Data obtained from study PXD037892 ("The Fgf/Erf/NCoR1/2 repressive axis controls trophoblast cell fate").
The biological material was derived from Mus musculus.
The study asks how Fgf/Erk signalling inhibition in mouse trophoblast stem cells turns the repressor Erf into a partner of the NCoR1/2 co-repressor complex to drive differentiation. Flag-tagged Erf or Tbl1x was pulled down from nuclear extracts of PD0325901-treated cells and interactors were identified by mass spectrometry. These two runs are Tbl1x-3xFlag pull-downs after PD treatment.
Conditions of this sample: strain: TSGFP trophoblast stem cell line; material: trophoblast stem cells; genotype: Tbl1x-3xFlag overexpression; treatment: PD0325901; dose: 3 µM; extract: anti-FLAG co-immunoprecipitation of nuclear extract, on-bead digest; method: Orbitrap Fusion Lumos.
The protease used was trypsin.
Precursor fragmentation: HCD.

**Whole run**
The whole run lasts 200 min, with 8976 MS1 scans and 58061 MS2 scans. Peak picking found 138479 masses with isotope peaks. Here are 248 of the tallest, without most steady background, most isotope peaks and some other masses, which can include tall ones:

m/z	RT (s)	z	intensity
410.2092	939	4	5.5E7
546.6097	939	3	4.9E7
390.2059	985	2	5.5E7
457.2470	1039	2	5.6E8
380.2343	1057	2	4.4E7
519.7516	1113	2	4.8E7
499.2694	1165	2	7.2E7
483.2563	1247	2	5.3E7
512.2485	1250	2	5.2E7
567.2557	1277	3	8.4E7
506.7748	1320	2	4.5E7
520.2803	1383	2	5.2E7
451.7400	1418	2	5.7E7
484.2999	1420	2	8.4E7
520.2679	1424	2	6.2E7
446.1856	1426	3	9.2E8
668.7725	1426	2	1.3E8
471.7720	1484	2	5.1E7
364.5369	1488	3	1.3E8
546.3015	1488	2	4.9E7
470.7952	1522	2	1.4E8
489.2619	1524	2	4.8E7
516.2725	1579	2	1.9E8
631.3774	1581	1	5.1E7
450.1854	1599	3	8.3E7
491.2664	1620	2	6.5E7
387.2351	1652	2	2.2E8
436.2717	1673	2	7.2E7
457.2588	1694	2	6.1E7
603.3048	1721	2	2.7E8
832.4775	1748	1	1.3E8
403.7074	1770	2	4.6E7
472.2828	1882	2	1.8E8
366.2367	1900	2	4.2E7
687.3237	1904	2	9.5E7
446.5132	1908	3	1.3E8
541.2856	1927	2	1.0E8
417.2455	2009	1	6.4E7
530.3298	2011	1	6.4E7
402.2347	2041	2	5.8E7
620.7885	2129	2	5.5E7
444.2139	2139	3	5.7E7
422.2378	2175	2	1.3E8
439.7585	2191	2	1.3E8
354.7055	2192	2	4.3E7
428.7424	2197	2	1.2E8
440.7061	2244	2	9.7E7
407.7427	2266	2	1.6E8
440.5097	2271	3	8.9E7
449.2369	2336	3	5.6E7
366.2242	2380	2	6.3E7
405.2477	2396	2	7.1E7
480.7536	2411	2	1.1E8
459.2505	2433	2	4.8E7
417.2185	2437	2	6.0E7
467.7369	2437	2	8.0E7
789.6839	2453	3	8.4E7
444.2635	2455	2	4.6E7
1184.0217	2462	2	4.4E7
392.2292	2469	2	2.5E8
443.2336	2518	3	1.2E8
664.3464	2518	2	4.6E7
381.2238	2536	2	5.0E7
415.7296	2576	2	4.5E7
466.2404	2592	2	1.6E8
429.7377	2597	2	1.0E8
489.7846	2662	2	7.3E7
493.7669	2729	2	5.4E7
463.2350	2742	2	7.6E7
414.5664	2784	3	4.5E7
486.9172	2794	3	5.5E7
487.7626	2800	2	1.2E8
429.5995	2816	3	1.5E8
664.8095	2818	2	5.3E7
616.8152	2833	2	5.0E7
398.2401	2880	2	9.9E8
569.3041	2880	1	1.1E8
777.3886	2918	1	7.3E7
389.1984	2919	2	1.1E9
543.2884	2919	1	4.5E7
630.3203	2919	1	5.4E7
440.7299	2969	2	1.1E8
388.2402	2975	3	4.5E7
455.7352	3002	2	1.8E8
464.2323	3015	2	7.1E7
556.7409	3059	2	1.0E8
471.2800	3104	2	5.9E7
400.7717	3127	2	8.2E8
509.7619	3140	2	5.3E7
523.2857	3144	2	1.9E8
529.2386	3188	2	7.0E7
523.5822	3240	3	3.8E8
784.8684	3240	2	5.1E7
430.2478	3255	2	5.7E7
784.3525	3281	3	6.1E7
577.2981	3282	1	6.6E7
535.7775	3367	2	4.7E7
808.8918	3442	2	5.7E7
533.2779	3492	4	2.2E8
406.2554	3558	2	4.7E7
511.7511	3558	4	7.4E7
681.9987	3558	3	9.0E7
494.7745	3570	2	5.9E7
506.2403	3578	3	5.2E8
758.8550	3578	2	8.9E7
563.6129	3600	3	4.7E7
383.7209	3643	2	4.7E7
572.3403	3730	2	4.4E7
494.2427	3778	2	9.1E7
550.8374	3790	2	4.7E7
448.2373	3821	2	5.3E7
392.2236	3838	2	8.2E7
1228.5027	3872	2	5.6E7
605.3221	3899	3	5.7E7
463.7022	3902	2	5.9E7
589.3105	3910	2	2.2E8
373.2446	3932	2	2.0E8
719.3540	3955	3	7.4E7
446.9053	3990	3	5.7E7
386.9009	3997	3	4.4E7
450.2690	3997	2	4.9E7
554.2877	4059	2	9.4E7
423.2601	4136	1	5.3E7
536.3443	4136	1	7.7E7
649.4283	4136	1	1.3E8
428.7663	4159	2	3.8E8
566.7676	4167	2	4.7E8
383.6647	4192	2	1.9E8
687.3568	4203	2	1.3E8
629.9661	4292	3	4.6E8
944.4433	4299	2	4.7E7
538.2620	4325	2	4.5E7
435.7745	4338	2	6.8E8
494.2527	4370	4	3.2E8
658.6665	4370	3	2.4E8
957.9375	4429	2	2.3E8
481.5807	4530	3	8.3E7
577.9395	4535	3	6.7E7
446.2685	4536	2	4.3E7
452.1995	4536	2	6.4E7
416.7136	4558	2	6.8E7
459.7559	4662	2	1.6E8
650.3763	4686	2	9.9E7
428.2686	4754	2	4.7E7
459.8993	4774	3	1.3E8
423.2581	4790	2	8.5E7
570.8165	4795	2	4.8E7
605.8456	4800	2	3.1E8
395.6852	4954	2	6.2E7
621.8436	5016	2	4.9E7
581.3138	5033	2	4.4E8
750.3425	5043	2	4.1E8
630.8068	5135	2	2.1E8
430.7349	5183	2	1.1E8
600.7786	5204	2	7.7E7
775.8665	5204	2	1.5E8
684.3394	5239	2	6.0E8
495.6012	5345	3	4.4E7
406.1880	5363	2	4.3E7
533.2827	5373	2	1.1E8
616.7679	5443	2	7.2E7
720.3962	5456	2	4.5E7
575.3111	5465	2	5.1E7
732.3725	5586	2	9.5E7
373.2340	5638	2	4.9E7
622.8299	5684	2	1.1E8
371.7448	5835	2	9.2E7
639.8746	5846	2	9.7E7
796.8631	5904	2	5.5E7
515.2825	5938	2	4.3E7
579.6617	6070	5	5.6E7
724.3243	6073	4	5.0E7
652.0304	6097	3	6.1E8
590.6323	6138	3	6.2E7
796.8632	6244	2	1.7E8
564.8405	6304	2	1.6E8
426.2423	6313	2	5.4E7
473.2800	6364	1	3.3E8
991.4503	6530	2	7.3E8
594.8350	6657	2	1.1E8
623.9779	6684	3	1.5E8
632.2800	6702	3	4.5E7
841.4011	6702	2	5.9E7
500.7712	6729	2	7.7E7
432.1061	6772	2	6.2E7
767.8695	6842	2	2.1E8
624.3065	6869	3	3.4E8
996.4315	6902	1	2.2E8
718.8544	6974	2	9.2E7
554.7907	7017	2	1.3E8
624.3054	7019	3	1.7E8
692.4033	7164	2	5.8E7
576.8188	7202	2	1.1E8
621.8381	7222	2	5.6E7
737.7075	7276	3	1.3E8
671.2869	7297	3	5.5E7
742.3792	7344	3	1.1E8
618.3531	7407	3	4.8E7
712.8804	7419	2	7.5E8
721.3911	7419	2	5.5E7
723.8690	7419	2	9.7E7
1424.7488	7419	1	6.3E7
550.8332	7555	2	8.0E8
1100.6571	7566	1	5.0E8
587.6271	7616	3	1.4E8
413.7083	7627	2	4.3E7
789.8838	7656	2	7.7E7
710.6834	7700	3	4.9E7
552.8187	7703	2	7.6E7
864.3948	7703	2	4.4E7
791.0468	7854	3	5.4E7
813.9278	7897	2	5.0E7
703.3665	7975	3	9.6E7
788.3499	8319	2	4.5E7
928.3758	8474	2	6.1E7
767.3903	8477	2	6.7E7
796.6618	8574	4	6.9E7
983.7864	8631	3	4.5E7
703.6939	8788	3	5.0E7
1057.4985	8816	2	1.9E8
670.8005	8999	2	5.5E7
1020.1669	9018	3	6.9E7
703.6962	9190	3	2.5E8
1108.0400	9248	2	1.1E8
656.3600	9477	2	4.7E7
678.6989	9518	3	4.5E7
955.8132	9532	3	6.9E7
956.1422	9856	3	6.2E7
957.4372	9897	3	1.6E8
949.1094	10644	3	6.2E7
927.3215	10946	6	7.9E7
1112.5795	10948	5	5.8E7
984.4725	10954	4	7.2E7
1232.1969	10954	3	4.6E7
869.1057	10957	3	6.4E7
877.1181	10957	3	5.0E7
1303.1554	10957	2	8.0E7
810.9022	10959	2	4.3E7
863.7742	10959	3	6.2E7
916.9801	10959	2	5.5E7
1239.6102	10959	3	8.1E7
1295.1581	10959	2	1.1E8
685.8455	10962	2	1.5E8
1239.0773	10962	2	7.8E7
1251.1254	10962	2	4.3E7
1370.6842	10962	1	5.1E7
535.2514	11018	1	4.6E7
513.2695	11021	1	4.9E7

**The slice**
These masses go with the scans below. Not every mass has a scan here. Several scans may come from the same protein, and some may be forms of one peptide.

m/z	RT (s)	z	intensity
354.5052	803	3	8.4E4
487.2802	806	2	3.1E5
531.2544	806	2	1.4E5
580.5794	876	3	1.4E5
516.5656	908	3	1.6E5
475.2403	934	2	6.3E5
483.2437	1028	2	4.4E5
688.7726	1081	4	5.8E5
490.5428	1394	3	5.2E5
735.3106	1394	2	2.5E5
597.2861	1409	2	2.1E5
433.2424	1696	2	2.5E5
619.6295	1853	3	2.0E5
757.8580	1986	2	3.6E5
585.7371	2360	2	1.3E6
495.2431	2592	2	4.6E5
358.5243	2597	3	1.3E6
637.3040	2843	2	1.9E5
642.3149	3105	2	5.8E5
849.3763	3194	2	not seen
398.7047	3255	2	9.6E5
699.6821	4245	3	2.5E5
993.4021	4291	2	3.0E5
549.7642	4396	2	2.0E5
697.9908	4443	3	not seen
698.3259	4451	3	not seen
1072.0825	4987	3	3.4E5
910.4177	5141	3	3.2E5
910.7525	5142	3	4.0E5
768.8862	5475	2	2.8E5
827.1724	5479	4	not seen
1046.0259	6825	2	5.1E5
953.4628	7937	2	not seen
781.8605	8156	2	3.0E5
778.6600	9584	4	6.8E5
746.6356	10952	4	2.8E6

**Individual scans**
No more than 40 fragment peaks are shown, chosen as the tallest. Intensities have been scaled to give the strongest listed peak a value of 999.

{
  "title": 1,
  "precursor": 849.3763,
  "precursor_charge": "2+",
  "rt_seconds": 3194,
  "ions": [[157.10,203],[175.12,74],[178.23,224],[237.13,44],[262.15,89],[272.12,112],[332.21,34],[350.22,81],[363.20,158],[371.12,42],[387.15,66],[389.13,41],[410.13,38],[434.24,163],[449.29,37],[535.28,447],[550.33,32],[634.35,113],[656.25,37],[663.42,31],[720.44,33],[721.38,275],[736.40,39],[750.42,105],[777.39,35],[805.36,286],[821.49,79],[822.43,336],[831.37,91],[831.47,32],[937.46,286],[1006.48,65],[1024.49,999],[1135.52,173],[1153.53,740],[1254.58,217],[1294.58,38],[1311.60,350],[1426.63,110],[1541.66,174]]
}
Assignment: GVDDGTESDTSVTATSR (0.99)
Annotation: y10 (1024.49) | y11 (1153.53) | y5 (535.28) | y13 (1311.60) | y8 (822.43) | y9 (937.46) | y7 (721.38) | y12 (1254.58) | b2 (157.10) | y15 (1541.66) | y11-H2O (1135.52) | y4 (434.24) | y3 (363.20) | y6 (634.35) | b3 (272.12) | y14 (1426.63) | y2 (262.15) | y1 (175.12) | b4 (387.15) | y10-H2O (1006.48) | internal DDGT (389.13) | y13-NH3 (1294.58) | b7-H2O (656.25)

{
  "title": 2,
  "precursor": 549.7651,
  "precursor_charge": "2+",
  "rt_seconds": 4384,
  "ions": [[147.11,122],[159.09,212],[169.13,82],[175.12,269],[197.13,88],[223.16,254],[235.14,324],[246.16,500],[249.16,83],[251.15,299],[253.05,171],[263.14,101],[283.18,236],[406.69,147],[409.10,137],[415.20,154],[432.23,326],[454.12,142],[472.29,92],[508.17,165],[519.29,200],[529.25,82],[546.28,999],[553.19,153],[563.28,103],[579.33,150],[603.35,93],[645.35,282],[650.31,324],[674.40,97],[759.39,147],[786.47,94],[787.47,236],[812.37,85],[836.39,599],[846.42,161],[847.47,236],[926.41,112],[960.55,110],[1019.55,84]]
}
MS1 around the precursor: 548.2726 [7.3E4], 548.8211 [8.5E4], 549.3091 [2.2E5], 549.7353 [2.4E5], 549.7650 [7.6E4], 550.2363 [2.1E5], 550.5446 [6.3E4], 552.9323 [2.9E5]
Assignment: VYWSTTDAR (0.99)
Annotation: y7 (836.39) | y2 (246.16) | a2 (235.14) | y6 (650.31) | y1 (175.12) | imm. W (159.09) | y5 (563.28) | b2 (263.14)

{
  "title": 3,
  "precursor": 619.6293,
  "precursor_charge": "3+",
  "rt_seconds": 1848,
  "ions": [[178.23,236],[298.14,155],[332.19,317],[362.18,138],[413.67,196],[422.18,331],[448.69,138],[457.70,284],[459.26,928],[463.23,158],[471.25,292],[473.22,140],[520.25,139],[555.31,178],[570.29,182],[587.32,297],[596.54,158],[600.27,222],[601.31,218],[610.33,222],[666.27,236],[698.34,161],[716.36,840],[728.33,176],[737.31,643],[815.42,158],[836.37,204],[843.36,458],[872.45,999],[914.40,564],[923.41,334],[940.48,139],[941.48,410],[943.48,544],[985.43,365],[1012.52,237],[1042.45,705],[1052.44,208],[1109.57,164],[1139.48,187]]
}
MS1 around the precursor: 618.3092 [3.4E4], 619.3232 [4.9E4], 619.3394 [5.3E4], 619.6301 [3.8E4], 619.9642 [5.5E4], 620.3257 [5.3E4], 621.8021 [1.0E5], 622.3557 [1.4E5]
Assignment: AN[Deamidated]REQQDAAGVEQPSQK (0.70); ANREQ[Deamidated]QDAAGVEQPSQK (0.25)
Same sequence; the site is what is uncertain.
Annotation (top candidate): y8 (872.45) | y4 (459.26) | y6 (716.36) | b10 (1042.45) | b8 (914.40) | y9 (943.48) | b7 (843.36) | b9 (985.43) | b7++ (422.18) | y5 (587.32) | b8++ (457.70) | b5 (600.27) | b7-NH3++ (413.67) | y5-NH3 (570.29) | b6 (728.33) | y6-H2O (698.34) | y7 (815.42) | b8-H2O++ (448.69)

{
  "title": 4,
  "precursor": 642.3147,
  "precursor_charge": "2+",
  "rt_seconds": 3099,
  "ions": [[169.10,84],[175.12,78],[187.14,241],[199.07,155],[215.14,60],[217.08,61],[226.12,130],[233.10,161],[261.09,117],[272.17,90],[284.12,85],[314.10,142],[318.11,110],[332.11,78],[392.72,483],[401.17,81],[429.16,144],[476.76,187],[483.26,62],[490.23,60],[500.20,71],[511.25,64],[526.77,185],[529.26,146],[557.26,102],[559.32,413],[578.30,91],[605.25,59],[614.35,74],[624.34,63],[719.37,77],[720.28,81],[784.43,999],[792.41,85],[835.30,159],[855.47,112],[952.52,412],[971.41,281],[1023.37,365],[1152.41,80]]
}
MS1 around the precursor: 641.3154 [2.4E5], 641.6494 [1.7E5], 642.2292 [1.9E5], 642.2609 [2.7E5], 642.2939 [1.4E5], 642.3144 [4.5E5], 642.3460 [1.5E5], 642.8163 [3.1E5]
Assignment: DTDPAPQPSVTR (0.99)
Annotation: y7 (784.43) | y7++ (392.72) | y5 (559.32) | y9 (952.52) | y9++ (476.76) | b2-H2O (199.07) | b4 (429.16) | b3-H2O (314.10) | internal PQ (226.12) | y8 (855.47) | internal DPA (284.12) | internal PA (169.10) | a4 (401.17) | b3 (332.11) | y1 (175.12) | b5 (500.20) | b2 (217.08)
Probably mixed in: MEGMDDDAEDR, charge 2, m/z 642.23; its peaks: b2 (261.09) | b3 (318.11) | y4 (490.23) | y5 (605.25) | y6 (720.28) | y7 (835.30) | y9 (1023.37) | y10 (1152.41)

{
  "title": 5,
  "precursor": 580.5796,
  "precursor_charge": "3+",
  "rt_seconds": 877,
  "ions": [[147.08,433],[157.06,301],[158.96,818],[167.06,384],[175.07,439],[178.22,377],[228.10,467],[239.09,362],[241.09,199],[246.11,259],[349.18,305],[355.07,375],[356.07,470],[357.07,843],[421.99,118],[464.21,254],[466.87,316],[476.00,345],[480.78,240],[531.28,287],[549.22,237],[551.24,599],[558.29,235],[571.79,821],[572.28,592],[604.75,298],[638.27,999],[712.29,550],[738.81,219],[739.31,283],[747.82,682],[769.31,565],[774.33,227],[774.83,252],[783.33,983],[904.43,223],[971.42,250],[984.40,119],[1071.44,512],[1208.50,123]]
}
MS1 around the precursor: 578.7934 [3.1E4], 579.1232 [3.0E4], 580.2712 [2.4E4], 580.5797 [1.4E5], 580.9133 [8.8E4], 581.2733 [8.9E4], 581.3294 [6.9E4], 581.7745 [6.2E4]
Assignment: SSAASQHSSQMSSDSSR (0.99)
Annotation: y6 (638.27) | y15++ (783.33) | y14++ (747.82) | y5 (551.24) | y7 (769.31) | y13++ (712.29) | y10 (1071.44) | b3-H2O (228.10) | b2 (175.07) | a2 (147.08) | y3 (349.18) | b2-H2O (157.06) | y11++ (604.75) | y14-H2O++ isotope (739.31) | b3 (246.11) | y4 (464.21) | y15-NH3++ (774.83) | b10 (971.42) | y15-H2O++ (774.33) | y14-H2O++ (738.81) | y11 (1208.50) | y9 (984.40)

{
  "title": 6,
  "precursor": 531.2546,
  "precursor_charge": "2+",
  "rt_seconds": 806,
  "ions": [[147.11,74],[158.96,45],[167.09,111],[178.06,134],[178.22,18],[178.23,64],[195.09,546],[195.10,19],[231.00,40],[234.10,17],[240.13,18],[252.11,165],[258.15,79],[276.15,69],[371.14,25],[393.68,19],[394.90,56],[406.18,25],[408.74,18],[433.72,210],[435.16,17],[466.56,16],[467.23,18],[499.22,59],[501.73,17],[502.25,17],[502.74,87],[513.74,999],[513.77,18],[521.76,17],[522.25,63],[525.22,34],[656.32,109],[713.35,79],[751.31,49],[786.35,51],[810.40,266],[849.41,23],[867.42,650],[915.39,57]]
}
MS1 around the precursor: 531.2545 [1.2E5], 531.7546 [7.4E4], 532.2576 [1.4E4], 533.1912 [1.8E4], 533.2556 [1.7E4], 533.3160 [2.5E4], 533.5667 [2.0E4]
Assignment: GHGPGPGPEEK (0.99)
Annotation: y9 (867.42) | b2 (195.09) | y8 (810.40) | b3 (252.11) | a2 (167.09) | y6 (656.32) | y10++ (502.74) | y7 (713.35) | y2-H2O (258.15) | y1 (147.11) | y2 (276.15) | parent-H2O++ (522.25) | b10 (915.39) | b9 (786.35) | b5 (406.18) | y9-H2O (849.41) | b9++ (393.68) | y4 (502.25) | b3-H2O (234.10)

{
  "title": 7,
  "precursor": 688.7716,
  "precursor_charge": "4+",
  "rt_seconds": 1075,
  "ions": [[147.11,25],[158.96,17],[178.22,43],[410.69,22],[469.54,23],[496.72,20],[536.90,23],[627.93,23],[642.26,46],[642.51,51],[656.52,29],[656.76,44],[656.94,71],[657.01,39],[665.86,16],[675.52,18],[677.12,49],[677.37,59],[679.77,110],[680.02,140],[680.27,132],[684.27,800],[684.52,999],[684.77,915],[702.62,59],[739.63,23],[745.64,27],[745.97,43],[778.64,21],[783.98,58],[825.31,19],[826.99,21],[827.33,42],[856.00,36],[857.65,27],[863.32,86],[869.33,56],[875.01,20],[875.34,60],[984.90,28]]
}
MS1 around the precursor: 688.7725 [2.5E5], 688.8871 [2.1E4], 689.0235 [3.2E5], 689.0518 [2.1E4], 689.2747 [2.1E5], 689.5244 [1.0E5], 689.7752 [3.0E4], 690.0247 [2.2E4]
Assignment: EGSEDEHSGSESDREEGDRDEASDK (0.80)
Annotation: parent-NH3++++ (684.52) | parent-NH3++++ isotope (684.77) | parent-H2O++++ (684.27) | y18+++ (656.94) | y24+++ isotope (875.34) | y19+++ (702.62) | y21+++ (783.98) | b24+++ (869.33) | y23++++ isotope (642.51) | y23++++ (642.26) | y24++++ isotope (656.76) | y20+++ isotope (745.97) | y22+++ isotope (827.33) | y24++++ 2nd isotope (657.01) | y23+++ (856.00) | y24++++ (656.52) | y18++ (984.90) | y20+++ (745.64) | y1 (147.11) | y17+++ (627.93) | y12+++ (469.54) | y14+++ (536.90) | y7++ (410.69) | y22+++ (826.99) | y9++ (496.72) | y24+++ (875.01)

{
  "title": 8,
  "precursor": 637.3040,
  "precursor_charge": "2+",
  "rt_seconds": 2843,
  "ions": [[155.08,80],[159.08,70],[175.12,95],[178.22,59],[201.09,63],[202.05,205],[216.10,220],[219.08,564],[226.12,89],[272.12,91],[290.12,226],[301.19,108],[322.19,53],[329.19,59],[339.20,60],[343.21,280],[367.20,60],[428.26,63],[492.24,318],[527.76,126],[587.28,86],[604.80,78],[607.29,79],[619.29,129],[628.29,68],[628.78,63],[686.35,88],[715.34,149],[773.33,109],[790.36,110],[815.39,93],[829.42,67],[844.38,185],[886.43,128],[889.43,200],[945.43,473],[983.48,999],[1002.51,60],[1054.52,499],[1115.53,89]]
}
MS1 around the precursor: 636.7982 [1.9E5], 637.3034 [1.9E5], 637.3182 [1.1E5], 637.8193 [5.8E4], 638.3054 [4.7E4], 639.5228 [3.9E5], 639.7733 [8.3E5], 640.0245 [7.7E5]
Assignment: SAGLTEQEDPAR (0.99)
Annotation: y8 (945.43) | y3 (343.21) | b3 (216.10) | y7 (844.38) | y6 (715.34) | y1 (175.12) | y10 (1115.53) | y5 (587.28) | b2 (159.08) | parent-H2O++ (628.29)
Probably mixed in: AM[Oxidation]APAEEEVGPR, charge 2, m/z 636.80; its peaks: b2 (219.08) | b3 (290.12) | y3 (329.19) | y4 (428.26) | y6 (686.35) | y7 (815.39) | y8 (886.43) | y9 (983.48) | y10 (1054.52)

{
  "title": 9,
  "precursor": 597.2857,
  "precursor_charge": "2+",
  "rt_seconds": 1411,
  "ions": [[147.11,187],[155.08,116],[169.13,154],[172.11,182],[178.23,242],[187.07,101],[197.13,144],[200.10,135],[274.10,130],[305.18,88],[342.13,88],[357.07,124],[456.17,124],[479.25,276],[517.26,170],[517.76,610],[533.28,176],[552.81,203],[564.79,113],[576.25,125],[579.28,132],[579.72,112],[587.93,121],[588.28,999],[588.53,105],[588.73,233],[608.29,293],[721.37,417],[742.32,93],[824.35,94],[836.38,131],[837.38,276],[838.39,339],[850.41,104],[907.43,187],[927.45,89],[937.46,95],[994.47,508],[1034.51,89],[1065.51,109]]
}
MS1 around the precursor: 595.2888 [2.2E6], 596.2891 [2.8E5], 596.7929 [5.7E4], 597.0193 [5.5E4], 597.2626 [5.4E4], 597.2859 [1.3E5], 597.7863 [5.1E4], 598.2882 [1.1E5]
Assignment: QASGELESSSAK (0.99)
Annotation: parent-H2O++ (588.28) | y10 (994.47) | y7 (721.37) | y6 (608.29) | y5 (479.25) | y1 (147.11) | y9 (907.43) | a2 (172.11) | b2 (200.10) | internal SGE (274.10) | b5-NH3 (456.17) | y11 (1065.51) | y8 (850.41) | internal GE (187.07) | y3 (305.18)

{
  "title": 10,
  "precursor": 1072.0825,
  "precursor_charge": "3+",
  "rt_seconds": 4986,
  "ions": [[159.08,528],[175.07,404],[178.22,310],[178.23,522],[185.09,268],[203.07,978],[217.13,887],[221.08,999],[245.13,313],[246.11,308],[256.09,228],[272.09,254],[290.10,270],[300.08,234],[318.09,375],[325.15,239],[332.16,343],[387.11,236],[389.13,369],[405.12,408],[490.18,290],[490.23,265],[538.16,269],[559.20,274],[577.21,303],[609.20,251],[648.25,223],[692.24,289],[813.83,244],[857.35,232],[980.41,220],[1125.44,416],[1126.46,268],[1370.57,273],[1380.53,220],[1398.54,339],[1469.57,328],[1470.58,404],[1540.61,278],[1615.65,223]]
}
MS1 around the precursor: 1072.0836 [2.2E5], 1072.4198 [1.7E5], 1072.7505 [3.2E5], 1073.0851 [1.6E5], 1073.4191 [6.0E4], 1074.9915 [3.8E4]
Assignment: SASPFPSGSEHSAQEDGSEAAASDSSEADSDSD (0.60)
Annotation: y2 (221.08) | y2-H2O (203.07) | b2 (159.08) | y4-H2O (405.12) | y3-H2O (318.09) | internal EDGS (389.13) | internal SPF (332.16) | b3 (246.11) | internal SDS (290.10) | y5 (538.16) | b5 (490.23) | internal SDS-H2O (272.09) | y6 (609.20) | b4-H2O (325.15)

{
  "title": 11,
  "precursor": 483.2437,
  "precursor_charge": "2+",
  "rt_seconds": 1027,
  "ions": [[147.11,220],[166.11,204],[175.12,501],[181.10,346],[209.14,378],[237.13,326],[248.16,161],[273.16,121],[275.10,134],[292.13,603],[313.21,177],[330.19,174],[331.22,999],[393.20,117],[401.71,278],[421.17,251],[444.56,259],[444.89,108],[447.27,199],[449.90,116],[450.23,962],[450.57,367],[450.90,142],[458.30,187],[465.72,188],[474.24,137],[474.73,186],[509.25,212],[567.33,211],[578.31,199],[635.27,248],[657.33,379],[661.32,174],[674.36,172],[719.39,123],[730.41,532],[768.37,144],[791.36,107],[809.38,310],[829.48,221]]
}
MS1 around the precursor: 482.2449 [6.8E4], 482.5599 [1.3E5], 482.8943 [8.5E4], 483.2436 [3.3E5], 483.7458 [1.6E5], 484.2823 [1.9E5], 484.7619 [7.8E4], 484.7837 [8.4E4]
Assignment: YQEVDRR (0.99)
Annotation: y2 (331.22) | b2 (292.13) | y1 (175.12) | y5-NH3 (657.33) | y6++ (401.71) | b3 (421.17) | b5 (635.27) | parent-NH3++ (474.73) | y2-H2O (313.21) | y5 (674.36) | parent-H2O++ (474.24) | b2-NH3 (275.10) | y4++ (273.16) | y6-NH3++ (393.20) | b6 (791.36)

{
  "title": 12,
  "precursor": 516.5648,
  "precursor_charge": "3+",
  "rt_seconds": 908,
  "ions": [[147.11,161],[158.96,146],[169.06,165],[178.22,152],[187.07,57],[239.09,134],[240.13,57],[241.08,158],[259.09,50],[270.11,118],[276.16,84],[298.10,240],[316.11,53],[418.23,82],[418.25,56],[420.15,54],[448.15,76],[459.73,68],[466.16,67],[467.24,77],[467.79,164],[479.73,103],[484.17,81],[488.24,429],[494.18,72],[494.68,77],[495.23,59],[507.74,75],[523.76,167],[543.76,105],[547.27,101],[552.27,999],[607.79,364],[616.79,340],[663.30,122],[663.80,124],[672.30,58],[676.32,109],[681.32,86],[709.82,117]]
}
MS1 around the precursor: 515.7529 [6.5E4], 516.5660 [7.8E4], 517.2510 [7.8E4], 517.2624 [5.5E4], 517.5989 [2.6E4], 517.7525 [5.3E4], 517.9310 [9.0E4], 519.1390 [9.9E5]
Assignment: EGEEGAGNKEEAAEK (0.99)
Annotation: y11++ (552.27) | y9++ (488.24) | y12-H2O++ (607.79) | y12++ (616.79) | b3-H2O (298.10) | y10++ (523.76) | b2-H2O (169.06) | y1 (147.11) | internal EE-H2O (241.08) | y14++ (709.82) | y6 (676.32) | y11-NH3++ (543.76) | y9-NH3++ (479.73) | y5 (547.27) | y13++ (681.32) | y2 (276.16) | y4 (418.23) | b5-H2O (484.17) | y8++ (459.73) | y13-H2O++ (672.30) | b2 (187.07) | b3 (316.11) | internal EE (259.09)

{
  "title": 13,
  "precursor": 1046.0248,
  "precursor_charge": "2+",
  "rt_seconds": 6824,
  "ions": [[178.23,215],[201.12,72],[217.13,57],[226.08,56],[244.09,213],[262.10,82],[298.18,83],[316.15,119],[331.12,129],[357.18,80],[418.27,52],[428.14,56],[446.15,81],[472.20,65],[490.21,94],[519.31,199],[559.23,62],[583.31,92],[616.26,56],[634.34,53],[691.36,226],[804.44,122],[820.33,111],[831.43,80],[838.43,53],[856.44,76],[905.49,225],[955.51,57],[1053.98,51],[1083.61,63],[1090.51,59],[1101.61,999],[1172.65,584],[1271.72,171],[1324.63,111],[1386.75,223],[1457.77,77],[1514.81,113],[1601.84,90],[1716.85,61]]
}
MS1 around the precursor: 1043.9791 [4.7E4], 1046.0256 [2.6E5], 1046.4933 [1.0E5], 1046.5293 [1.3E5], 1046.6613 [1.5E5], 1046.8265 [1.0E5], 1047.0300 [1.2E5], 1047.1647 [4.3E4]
Assignment: SSSLDSGADVAPVTLGDTTAVK (0.99)
Annotation: y11 (1101.61) | y12 (1172.65) | y7 (691.36) | y9 (905.49) | y14 (1386.75) | b3-H2O (244.09) | y5 (519.31) | y13 (1271.72) | internal DSGA (331.12) | y8 (804.44) | internal SLD (316.15) | y16 (1514.81) | b9 (820.33) | b5 (490.21) | internal PVTLGD (583.31) | y17 (1601.84) | internal PVT (298.18) | b3 (262.10) | b4-H2O (357.18) | y15 (1457.77) | internal SL (201.12) | b5-H2O (472.20) | y11-H2O (1083.61) | b6-H2O (559.23) | y18 (1716.85) | b7-H2O (616.26) | y6 (634.34) | y4 (418.27)

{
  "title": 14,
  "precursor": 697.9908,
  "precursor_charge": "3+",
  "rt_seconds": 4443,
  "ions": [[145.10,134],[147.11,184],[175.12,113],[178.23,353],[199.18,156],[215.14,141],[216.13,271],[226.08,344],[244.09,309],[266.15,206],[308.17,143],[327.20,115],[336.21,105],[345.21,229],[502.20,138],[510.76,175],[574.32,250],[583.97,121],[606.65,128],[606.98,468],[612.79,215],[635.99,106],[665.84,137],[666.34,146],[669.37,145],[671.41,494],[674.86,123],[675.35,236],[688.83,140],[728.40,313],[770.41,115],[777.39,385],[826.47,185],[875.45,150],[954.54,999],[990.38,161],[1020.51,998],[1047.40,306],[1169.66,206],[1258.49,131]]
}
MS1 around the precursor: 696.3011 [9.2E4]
Assignment: NSYHPEC[Methylthio]LGPNYPTKPTK (0.90)
Annotation: y6 (671.41) | b9 (1047.40) | y3 (345.21) | y1 (147.11) | b8 (990.38) | b4 (502.20) | b11 (1258.49) | y3-H2O (327.20) | y6++ (336.21)

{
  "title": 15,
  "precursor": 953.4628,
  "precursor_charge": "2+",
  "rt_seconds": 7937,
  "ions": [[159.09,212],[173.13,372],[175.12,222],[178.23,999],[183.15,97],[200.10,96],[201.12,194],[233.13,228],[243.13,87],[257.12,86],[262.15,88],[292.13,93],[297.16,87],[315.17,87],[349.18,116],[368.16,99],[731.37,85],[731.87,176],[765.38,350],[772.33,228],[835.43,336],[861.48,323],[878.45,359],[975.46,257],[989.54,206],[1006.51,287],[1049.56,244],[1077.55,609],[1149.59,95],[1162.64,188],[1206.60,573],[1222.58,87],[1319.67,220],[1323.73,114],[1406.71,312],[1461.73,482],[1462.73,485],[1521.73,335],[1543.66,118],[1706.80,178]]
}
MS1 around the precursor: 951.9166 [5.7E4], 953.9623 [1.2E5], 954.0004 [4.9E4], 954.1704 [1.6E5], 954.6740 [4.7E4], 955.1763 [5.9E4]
Assignment: AQGQDSLEAQLSSLESSR (0.99)
Annotation: y10 (1077.55) | y11 (1206.60) | internal SL-CO (173.13) | y8 (878.45) | y7 (765.38) | y14 (1521.73) | y13 (1406.71) | y9 (1006.51) | y1 (175.12) | y12 (1319.67) | internal SL (201.12) | y16 (1706.80) | y3 (349.18) | b4-NH3 (368.16) | b2 (200.10) | y2 (262.15) | internal LE (243.13) | b3 (257.12)

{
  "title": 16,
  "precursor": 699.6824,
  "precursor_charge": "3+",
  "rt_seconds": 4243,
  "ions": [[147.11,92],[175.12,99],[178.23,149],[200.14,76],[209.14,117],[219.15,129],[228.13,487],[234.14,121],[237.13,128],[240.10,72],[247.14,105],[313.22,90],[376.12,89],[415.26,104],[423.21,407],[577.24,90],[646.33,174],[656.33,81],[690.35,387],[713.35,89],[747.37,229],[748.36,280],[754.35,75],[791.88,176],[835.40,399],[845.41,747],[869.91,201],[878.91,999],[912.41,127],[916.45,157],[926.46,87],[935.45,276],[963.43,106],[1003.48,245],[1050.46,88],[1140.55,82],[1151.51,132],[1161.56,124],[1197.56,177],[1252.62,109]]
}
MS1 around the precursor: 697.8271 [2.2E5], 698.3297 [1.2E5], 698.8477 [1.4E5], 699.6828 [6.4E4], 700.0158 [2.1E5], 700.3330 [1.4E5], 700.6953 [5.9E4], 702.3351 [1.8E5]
Assignment: GGLLSSSANLGHSAPPSSSSQR (0.99)
Annotation: y18++ (878.91) | y8 (845.41) | b3 (228.13) | y8++ (423.21) | y17++ (835.40) | y7 (748.36) | y19++ (935.45) | y10 (1003.48) | y18-H2O++ (869.91) | y12 (1197.56) | y16++ (791.88) | y9 (916.45) | b14 (1252.62) | y1 (175.12) | y11 (1140.55) | a3 (200.14)

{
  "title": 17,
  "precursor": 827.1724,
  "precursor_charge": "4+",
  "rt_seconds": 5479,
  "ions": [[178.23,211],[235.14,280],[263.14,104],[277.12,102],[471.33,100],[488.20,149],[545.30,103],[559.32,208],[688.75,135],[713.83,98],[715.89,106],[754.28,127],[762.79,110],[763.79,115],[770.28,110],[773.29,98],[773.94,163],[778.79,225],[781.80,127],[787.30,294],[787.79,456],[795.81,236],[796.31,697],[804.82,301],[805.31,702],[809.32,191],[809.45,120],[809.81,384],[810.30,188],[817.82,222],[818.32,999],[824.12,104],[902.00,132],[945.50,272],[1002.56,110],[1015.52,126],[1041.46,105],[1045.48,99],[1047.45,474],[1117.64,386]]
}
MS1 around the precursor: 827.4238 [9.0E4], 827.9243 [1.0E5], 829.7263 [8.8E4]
Assignment: YVPSSTDSPGPSQISNAAVQTTPPHLKPATEK (0.60)
Annotation: y10 (1117.64) | a2 (235.14) | y18++ (945.50) | y10++ (559.32) | y14++ (773.94) | internal PSSTD (488.20) | y17++ (902.00) | y15++ (809.45) | y13-NH3++ (715.89) | b2 (263.14) | y5 (545.30)

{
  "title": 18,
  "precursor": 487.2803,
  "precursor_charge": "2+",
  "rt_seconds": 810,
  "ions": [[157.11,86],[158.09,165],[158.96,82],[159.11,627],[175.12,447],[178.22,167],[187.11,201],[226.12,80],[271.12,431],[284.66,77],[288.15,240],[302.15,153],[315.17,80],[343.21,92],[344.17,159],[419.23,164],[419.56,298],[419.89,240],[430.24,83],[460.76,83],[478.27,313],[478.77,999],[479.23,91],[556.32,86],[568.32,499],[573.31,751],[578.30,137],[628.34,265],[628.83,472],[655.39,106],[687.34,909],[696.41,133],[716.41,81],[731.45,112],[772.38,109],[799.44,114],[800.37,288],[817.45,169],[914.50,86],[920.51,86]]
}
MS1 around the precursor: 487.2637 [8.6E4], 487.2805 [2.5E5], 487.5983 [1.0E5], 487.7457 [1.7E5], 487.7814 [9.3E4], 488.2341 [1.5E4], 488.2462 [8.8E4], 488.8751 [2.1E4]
Assignment: RTQAVVSGR (0.98)
Annotation: parent-NH3++ (478.77) | y1 (175.12) | parent-H2O++ (478.27) | y8 (817.45) | y1-NH3 (158.09) | y3-NH3 (302.15) | b8 (799.44) | b6 (655.39) | y1-H2O (157.11) | b5 (556.32) | y7 (716.41)
Probably mixed in: SVQPQSHKPQPAR, charge 3, m/z 487.26; its peaks: b2 (187.11) | b3 (315.17) | y3 (343.21) | y5 (568.32) | y6 (696.41) | y8 (920.51)

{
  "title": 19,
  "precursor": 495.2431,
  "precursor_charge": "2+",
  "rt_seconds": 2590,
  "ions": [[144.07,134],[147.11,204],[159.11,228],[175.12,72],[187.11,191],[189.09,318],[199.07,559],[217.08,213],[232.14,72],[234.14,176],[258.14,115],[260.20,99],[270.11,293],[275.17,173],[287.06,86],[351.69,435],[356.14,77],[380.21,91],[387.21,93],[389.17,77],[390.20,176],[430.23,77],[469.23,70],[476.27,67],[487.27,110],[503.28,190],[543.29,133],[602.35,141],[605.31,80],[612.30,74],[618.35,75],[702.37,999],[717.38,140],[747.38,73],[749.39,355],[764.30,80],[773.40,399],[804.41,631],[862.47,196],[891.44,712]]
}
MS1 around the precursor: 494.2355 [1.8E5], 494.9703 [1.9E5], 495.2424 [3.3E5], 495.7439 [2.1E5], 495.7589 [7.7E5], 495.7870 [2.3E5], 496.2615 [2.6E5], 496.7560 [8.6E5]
Assignment: DTAPEELSK (0.99)
Annotation: y6 (702.37) | b2-H2O (199.07) | y6++ (351.69) | y7 (773.40) | a2 (189.09) | b3-H2O (270.11) | b2 (217.08) | y1 (147.11) | y2 (234.14) | y7++ (387.21) | y5 (605.31) | internal PEE (356.14) | internal PEEL (469.23) | y4 (476.27)
Probably mixed in: VSSDVIDQK, charge 2, m/z 495.76; its peaks: b2 (187.11) | y2 (275.17) | b4 (389.17) | y3 (390.20) | y4 (503.28) | y5 (602.35) | y6 (717.38) | y7 (804.41) | y8 (891.44)

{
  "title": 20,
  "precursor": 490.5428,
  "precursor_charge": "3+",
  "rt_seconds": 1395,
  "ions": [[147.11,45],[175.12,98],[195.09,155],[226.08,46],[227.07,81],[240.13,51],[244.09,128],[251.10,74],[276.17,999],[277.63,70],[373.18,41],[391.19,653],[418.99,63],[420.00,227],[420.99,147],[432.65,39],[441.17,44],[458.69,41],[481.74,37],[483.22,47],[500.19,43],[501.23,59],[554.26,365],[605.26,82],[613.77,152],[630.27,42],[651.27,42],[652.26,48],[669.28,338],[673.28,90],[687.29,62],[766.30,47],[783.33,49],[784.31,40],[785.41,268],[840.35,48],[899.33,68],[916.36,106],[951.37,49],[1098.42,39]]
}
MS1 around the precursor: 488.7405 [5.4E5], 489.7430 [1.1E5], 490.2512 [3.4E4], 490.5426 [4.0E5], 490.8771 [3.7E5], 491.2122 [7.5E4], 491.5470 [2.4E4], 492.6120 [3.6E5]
Assignment: DQKEEGNDYDTR (0.99)
Annotation: y2 (276.17) | y3 (391.19) | y4 (554.26) | y5 (669.28) | y10++ (613.77) | b2 (244.09) | b8 (916.36) | y1 (175.12) | y10-NH3++ (605.26) | b2-NH3 (227.07) | y4++ (277.63) | b8-NH3 (899.33) | b6 (687.29) | b4 (501.23) | y8-H2O (951.37) | y6 (783.33) | y7 (840.35) | y5-NH3 (652.26) | y6-NH3 (766.30) | b4-H2O (483.22) | b2-H2O (226.08) | y5-H2O (651.27) | b5 (630.27) | y3-H2O (373.18) | b8++ (458.69) | b7-NH3 (784.31) | y9 (1098.42)

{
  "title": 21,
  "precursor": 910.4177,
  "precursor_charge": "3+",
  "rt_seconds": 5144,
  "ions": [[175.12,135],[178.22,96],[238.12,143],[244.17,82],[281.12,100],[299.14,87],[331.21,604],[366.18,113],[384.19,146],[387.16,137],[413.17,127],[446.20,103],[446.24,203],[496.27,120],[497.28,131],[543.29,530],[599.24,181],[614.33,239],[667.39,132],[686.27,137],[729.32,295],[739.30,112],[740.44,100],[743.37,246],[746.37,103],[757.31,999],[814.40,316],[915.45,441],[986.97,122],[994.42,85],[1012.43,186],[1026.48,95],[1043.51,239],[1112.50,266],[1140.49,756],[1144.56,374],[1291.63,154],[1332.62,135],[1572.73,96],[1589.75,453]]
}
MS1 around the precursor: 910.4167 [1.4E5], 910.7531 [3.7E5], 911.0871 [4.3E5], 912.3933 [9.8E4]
Assignment: DRDPDSAPGTQPSNFTQTAEAPN[Deamidated]GVR (0.98)
Annotation: b7 (757.31) | b11 (1140.49) | y3 (331.21) | y5 (543.29) | y15 (1589.75) | y9 (915.45) | y11 (1144.56) | y8 (814.40) | a7 (729.32) | a11 (1112.50) | y7 (743.37) | y6 (614.33) | y10 (1043.51) | y4 (446.24) | b10 (1012.43) | b5 (599.24) | y12 (1291.63) | internal PGTQ (384.19) | b3 (387.16) | b6 (686.27) | y1 (175.12) | internal EAPN[Deamidated] (413.17) | y19++ (986.97) | b7-H2O (739.30) | internal PSNF (446.20) | internal PSN-H2O (281.12) | y15-NH3 (1572.73) | y10-NH3 (1026.48) | internal PSN (299.14) | b10-H2O (994.42)

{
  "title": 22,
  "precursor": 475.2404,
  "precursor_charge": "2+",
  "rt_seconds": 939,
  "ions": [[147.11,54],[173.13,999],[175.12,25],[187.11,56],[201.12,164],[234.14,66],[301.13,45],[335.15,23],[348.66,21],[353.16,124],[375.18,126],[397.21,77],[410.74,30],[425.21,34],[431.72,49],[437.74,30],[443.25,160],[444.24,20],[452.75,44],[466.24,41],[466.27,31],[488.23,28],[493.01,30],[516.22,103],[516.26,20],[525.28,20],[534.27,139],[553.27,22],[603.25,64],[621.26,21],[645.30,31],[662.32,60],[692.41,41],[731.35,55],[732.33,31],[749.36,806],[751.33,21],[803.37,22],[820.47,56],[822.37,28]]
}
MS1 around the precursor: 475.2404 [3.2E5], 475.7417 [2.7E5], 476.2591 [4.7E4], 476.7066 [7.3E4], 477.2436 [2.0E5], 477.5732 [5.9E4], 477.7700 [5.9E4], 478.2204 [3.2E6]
Assignment: SISQHYSK (0.99)
Annotation: a2 (173.13) | y6 (749.36) | b2 (201.12) | y4 (534.27) | y6++ (375.18) | internal SQH (353.16) | internal SQHY (516.22) | y3 (397.21) | y2 (234.14) | y5 (662.32) | y6-H2O (731.35) | y1 (147.11) | y7++ (431.72) | internal HY (301.13) | parent-H2O++ (466.24) | y6-NH3 (732.33) | y5-NH3 (645.30) | internal SQH-H2O (335.15) | b7 (803.37) | b5 (553.27) | a5 (525.28) | y4-H2O (516.26)

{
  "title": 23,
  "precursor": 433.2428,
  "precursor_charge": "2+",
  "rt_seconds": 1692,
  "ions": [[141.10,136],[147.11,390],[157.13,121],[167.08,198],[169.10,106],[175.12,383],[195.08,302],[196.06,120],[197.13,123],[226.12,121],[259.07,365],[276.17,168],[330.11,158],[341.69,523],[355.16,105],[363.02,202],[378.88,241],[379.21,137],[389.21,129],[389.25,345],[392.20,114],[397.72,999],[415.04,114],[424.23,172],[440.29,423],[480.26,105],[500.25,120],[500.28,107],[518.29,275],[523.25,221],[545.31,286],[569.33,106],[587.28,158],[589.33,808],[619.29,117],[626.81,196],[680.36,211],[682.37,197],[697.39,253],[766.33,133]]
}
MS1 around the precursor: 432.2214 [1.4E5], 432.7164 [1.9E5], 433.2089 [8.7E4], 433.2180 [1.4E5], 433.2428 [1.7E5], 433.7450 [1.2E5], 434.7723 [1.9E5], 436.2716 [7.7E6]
Assignment: APQEPPVK (0.99)
Annotation: y7++ (397.72) | y4 (440.29) | y1 (147.11) | y6 (697.39) | b5 (523.25) | y6-NH3 (680.36) | a2 (141.10) | y7-NH3++ (389.21) | b2 (169.10) | y5 (569.33) | internal PQE (355.16)

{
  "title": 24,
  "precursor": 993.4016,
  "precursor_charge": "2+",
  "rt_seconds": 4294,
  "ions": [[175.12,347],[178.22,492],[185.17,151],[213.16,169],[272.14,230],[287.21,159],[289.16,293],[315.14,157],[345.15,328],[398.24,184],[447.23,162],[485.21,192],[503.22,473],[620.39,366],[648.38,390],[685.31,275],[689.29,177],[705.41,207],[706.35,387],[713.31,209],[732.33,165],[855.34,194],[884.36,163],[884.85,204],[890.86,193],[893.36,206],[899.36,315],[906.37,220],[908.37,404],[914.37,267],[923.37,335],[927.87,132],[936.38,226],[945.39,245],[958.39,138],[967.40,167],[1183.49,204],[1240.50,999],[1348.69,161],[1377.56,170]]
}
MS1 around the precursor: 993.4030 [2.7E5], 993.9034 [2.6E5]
Assignment: no confident match

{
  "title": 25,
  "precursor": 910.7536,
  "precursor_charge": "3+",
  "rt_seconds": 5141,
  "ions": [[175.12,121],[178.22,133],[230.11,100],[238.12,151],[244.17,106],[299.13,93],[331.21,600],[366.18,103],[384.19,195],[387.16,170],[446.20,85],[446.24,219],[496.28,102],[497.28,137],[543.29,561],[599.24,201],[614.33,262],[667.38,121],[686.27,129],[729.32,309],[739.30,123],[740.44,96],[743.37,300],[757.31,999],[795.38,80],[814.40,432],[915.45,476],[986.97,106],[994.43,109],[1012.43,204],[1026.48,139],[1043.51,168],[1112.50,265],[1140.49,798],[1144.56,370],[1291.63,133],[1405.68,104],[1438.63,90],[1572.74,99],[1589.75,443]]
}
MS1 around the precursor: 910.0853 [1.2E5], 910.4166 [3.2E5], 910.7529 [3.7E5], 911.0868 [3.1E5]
Assignment: DRDPDSAPGTQPSNFTQTAEAPN[Deamidated]GVR picked at isotope +1 (0.90)
Annotation: b7 (757.31) | b11 (1140.49) | y3 (331.21) | y5 (543.29) | y9 (915.45) | y15 (1589.75) | y8 (814.40) | y11 (1144.56) | a7 (729.32) | y7 (743.37) | a11 (1112.50) | y6 (614.33) | y4 (446.24) | b10 (1012.43) | b5 (599.24) | internal PGTQ (384.19) | b3 (387.16) | y10 (1043.51) | y10-NH3 (1026.48) | y12 (1291.63) | b6 (686.27) | b7-H2O (739.30) | y1 (175.12) | b10-H2O (994.43) | y19++ (986.97) | y13 (1405.68) | internal TQ (230.11) | y15-NH3 (1572.74) | internal PSN (299.13) | b14 (1438.63) | internal PSNF (446.20) | y15++ (795.38)

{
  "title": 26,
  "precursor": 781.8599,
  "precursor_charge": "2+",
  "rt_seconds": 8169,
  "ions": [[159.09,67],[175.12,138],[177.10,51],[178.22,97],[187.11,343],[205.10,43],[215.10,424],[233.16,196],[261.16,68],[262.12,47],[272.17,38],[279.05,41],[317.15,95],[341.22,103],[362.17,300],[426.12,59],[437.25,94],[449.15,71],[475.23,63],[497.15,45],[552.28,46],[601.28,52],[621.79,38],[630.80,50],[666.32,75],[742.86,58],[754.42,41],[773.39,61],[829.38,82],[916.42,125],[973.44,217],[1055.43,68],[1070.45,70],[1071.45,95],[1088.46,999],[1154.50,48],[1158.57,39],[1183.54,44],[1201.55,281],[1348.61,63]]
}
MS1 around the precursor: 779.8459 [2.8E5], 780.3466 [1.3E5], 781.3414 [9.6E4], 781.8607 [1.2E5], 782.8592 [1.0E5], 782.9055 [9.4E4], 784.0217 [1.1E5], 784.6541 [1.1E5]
Assignment: DVFLN[Deamidated]GSYNDYVR (0.99)
Annotation: y9 (1088.46) | b2 (215.10) | a2 (187.11) | b3 (362.17) | y10 (1201.55) | y8 (973.44) | internal FL-CO (233.16) | y1 (175.12) | y7 (916.42) | y9-NH3 (1071.45) | y3 (437.25) | y6 (829.38) | y5 (666.32) | y9-H2O (1070.45) | internal FL (261.16) | y11 (1348.61) | y10++ (601.28) | y4 (552.28) | y10-H2O (1183.54)

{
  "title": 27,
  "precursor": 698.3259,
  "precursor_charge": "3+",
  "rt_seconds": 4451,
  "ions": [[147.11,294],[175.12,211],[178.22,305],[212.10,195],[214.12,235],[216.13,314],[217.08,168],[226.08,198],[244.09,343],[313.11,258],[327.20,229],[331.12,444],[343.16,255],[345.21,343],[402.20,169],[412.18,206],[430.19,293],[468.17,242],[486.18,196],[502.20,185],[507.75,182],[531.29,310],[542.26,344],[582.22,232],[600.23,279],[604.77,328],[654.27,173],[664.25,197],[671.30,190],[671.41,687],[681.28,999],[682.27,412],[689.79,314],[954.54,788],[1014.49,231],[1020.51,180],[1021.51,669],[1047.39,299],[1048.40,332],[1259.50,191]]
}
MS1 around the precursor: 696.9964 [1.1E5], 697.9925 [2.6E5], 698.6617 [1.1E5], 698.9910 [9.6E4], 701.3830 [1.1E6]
Assignment: NSYHPEC[Methylthio]LGPNYPTKPTK picked at isotope +1 (0.85)
Annotation: y6 (671.41) | y3 (345.21) | b9 isotope (1048.40) | b9 (1047.39) | y1 (147.11) | y3-H2O (327.20) | b4 (502.20)

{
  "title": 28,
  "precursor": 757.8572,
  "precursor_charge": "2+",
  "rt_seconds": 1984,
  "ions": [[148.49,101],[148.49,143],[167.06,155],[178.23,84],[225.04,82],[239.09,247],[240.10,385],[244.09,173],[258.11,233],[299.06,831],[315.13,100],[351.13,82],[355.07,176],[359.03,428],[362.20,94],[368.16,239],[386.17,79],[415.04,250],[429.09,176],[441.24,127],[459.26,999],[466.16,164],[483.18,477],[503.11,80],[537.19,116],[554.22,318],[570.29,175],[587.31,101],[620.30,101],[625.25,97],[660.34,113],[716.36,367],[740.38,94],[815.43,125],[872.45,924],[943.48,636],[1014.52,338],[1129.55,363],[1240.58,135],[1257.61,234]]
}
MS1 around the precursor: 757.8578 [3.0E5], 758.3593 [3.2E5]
Assignment: EQQDAAGVEQPSQK (0.99)
Annotation: y4 (459.26) | y8 (872.45) | y9 (943.48) | b4-H2O (483.18) | b2-H2O (240.10) | y6 (716.36) | y11 (1129.55) | y10 (1014.52) | b5-H2O (554.22) | b3-H2O (368.16) | y12 (1257.61) | b2 (258.11) | y5-NH3 (570.29) | internal QD (244.09) | y12-NH3 (1240.58) | y4-H2O (441.24) | y7 (815.43) | y5 (587.31) | y12-H2O++ (620.30) | internal QDA (315.13) | b6-H2O (625.25) | y3 (362.20) | b3 (386.17)

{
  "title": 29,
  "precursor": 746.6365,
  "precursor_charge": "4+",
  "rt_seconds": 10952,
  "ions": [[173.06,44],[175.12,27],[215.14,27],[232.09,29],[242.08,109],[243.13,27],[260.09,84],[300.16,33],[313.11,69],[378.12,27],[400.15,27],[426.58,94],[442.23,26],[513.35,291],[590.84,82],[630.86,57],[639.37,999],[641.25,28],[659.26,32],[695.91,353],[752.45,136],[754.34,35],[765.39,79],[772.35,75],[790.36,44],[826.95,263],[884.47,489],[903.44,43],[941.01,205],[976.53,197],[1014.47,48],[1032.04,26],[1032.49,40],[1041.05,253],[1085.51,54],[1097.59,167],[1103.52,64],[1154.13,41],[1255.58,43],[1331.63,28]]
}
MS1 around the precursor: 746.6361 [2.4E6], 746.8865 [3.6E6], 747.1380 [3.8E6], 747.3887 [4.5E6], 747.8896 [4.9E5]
Assignment: DGSASGTTLLEALDC[Methylthio]ILPPTRPTDKPLR (0.99)
Annotation: y11++ (639.37) | y15++ (884.47) | y12++ (695.91) | y4 (513.35) | y14++ (826.95) | y18++ (1041.05) | y16++ (941.01) | y17++ (976.53) | y19++ (1097.59) | y13++ (752.45) | b3-H2O (242.08) | y11+++ (426.58) | b3 (260.09) | y10++ (590.84) | b9-H2O (772.35) | b4-H2O (313.11) | b12 (1103.52) | y11-NH3++ (630.86) | b12-H2O (1085.51) | b11-H2O (1014.47) | b9 (790.36) | b2 (173.06) | b10 (903.44) | y20++ (1154.13) | b11 (1032.49) | internal ALD (300.16) | b8-H2O (659.26) | a3 (232.09) | b14 (1331.63) | b5-H2O (400.15) | internal TL (215.14) | internal LE (243.13) | internal LDC[Methylthio] (378.12) | y1 (175.12) | y18-H2O++ (1032.04) | internal PTDK (442.23)

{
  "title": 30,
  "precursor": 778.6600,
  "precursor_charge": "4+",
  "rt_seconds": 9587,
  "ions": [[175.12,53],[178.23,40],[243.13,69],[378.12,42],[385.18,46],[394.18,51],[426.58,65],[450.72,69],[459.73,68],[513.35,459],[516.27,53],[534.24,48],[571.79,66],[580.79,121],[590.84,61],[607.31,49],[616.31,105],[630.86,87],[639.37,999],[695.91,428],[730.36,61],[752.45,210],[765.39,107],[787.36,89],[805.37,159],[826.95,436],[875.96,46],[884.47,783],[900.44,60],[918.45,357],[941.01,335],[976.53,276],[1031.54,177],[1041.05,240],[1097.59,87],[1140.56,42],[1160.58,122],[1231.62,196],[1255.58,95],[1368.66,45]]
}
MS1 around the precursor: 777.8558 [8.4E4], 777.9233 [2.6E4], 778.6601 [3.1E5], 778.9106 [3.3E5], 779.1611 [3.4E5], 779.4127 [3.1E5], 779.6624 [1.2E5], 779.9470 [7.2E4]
Compared with scan 29, the neutral mass is about 128.09 Da heavier. Recurring here: scan 29's y12++, y13++, y14++, y15++, y16++, y17++, y18++ and y19++. Shifted by that mass: that scan's b9 to 918.45 (b10 here), b10 to 1031.54 (b11 here), b11 to 1160.58 (b12 here), b12 to 1231.62 (b13 here).
Assignment: KDGSASGTTLLEALDC[Methylthio]ILPPTRPTDKPLR (0.90)
Annotation: y11++ (639.37) | y15++ (884.47) | y4 (513.35) | y14++ (826.95) | y12++ (695.91) | b10 (918.45) | y16++ (941.01) | y17++ (976.53) | y18++ (1041.05) | y13++ (752.45) | b13 (1231.62) | b11 (1031.54) | b9 (805.37) | b12 (1160.58) | b12++ (580.79) | b13++ (616.31) | b9-H2O (787.36) | y19++ (1097.59) | y11-NH3++ (630.86) | b10-H2O++ (450.72) | internal LE (243.13) | b10++ (459.73) | b12-H2O++ (571.79) | y11+++ (426.58) | y10++ (590.84) | b15++ (730.36) | b10-H2O (900.44) | b11++ (516.27) | y1 (175.12) | b9-H2O++ (394.18) | b13-H2O++ (607.31) | y15-NH3++ (875.96) | internal LDC[Methylthio] (378.12)

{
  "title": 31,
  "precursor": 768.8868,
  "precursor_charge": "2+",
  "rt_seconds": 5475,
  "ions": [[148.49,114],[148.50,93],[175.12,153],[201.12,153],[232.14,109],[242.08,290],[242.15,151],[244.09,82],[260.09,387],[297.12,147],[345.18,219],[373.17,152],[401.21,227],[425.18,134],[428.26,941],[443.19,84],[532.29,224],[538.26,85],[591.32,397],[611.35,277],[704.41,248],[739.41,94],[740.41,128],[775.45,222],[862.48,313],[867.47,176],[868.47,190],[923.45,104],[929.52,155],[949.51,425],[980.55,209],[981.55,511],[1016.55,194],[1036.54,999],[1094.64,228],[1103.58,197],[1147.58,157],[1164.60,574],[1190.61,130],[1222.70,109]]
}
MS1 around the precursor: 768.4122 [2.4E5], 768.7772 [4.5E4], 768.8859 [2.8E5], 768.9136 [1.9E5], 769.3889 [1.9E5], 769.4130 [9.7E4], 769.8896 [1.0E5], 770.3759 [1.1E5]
Assignment: GSDIQSSSALYPVGR (0.99)
Annotation: y10 (1036.54) | y4 (428.26) | y11 (1164.60) | y9 (949.51) | y5 (591.32) | b3 (260.09) | y8 (862.48) | b3-H2O (242.08) | y6 (704.41) | y7 (775.45) | a4 (345.18) | y11-NH3 (1147.58) | y1 (175.12) | b4 (373.17) | internal IQ (242.15) | y2 (232.14)
Probably mixed in: EGQQILQQPLPER, charge 2, m/z 768.41; its peaks: y3 (401.21) | b4 (443.19) | y5 (611.35) | y6 (739.41) | y7 (867.47) | y8 (980.55)

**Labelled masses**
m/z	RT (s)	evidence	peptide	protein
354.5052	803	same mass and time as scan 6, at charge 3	GHGPGPGPEEK	Predicted gene 4779 (A0A1B0GR91)
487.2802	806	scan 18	RTQAVVSGR	Ythdc1
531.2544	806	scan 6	GHGPGPGPEEK	Predicted gene 4779 (A0A1B0GR91)
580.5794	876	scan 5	SSAASQHSSQMSSDSSR	Kmt2a
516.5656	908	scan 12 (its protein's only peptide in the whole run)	EGEEGAGNKEEAAEK	Pbdc1 (rests on one peptide)
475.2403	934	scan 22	SISQHYSK	Paf1
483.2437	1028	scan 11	YQEVDRR	a variant or close relative of Ythdc1
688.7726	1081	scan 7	EGSEDEHSGSESDREEGDRDEASDK (uncertain)	Paf1, if the peptide is right
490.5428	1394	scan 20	DQKEEGNDYDTR	Ythdc1
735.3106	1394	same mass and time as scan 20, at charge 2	DQKEEGNDYDTR	Ythdc1
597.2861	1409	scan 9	QASGELESSSAK	Predicted gene 4779 (A0A1B0GR91)
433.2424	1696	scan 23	APQEPPVK	Kmt2a
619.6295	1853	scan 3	AN[Deamidated]REQQDAAGVEQPSQK (site uncertain)	Kmt2a
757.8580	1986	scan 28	EQQDAAGVEQPSQK	Kmt2a
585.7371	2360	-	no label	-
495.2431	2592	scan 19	DTAPEELSK	Kmt2a
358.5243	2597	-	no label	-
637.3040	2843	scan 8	SAGLTEQEDPAR	Predicted gene 4779 (A0A1B0GR91)
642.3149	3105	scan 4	DTDPAPQPSVTR	Kmt2a
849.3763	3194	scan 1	GVDDGTESDTSVTATSR	Kmt2a
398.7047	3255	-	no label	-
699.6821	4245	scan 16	GGLLSSSANLGHSAPPSSSSQR	Kmt2a
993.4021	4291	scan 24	no label	-
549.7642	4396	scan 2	VYWSTTDAR	Kmt2a
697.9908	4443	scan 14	NSYHPEC[Methylthio]LGPNYPTKPTK	Kmt2a
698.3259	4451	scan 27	NSYHPEC[Methylthio]LGPNYPTKPTK picked at isotope +1	Kmt2a
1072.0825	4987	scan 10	SASPFPSGSEHSAQEDGSEAAASDSSEADSDSD (uncertain)	Paf1, if the peptide is right
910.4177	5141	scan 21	DRDPDSAPGTQPSNFTQTAEAPN[Deamidated]GVR	Kmt2a
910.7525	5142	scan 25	DRDPDSAPGTQPSNFTQTAEAPN[Deamidated]GVR picked at isotope +1	Kmt2a
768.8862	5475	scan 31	GSDIQSSSALYPVGR	Kmt2a
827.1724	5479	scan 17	YVPSSTDSPGPSQISNAAVQTTPPHLKPATEK (uncertain)	Kmt2a, if the peptide is right
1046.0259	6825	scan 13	SSSLDSGADVAPVTLGDTTAVK	Kmt2a
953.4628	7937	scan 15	AQGQDSLEAQLSSLESSR	Kmt2a
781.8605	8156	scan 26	DVFLN[Deamidated]GSYNDYVR	Ythdc1
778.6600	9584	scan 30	KDGSASGTTLLEALDC[Methylthio]ILPPTRPTDKPLR	Eef1a1
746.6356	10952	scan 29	DGSASGTTLLEALDC[Methylthio]ILPPTRPTDKPLR	Eef1a1

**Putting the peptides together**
- Scans 1, 2, 3, 4, 5, 13, 14, 15, 16, 19, 21, 23, 25, 27, 28 and 31: 14 peptides of Histone-lysine N-methyltransferase 2A (Kmt2a, P55200). These scans cover residues 460-476, 849-857, 893-907, 933-954, 1137-1144, 1502-1519, 2056-2064, 2247-2268, 2715-2731, 2787-2804, 3468-3493, 3568-3579 and 3583-3599 of its 3966 residues. Scan 17 may belong here too.
- Scans 6, 8 and 9: 3 peptides of Predicted gene 4779 (Gm4779, A0A1B0GR91). These scans cover residues 34-44, 219-230 and 262-273 of its 561 residues.
- Scans 11, 18, 20 and 26: 4 peptides of YTH domain-containing protein 1 (Ythdc1, E9Q5K9) or of its close relatives.
- Scans 29 and 30: 2 peptides of Elongation factor 1-alpha 1 (Eef1a1, P10126). These scans cover residues 219-247 of its 462 residues.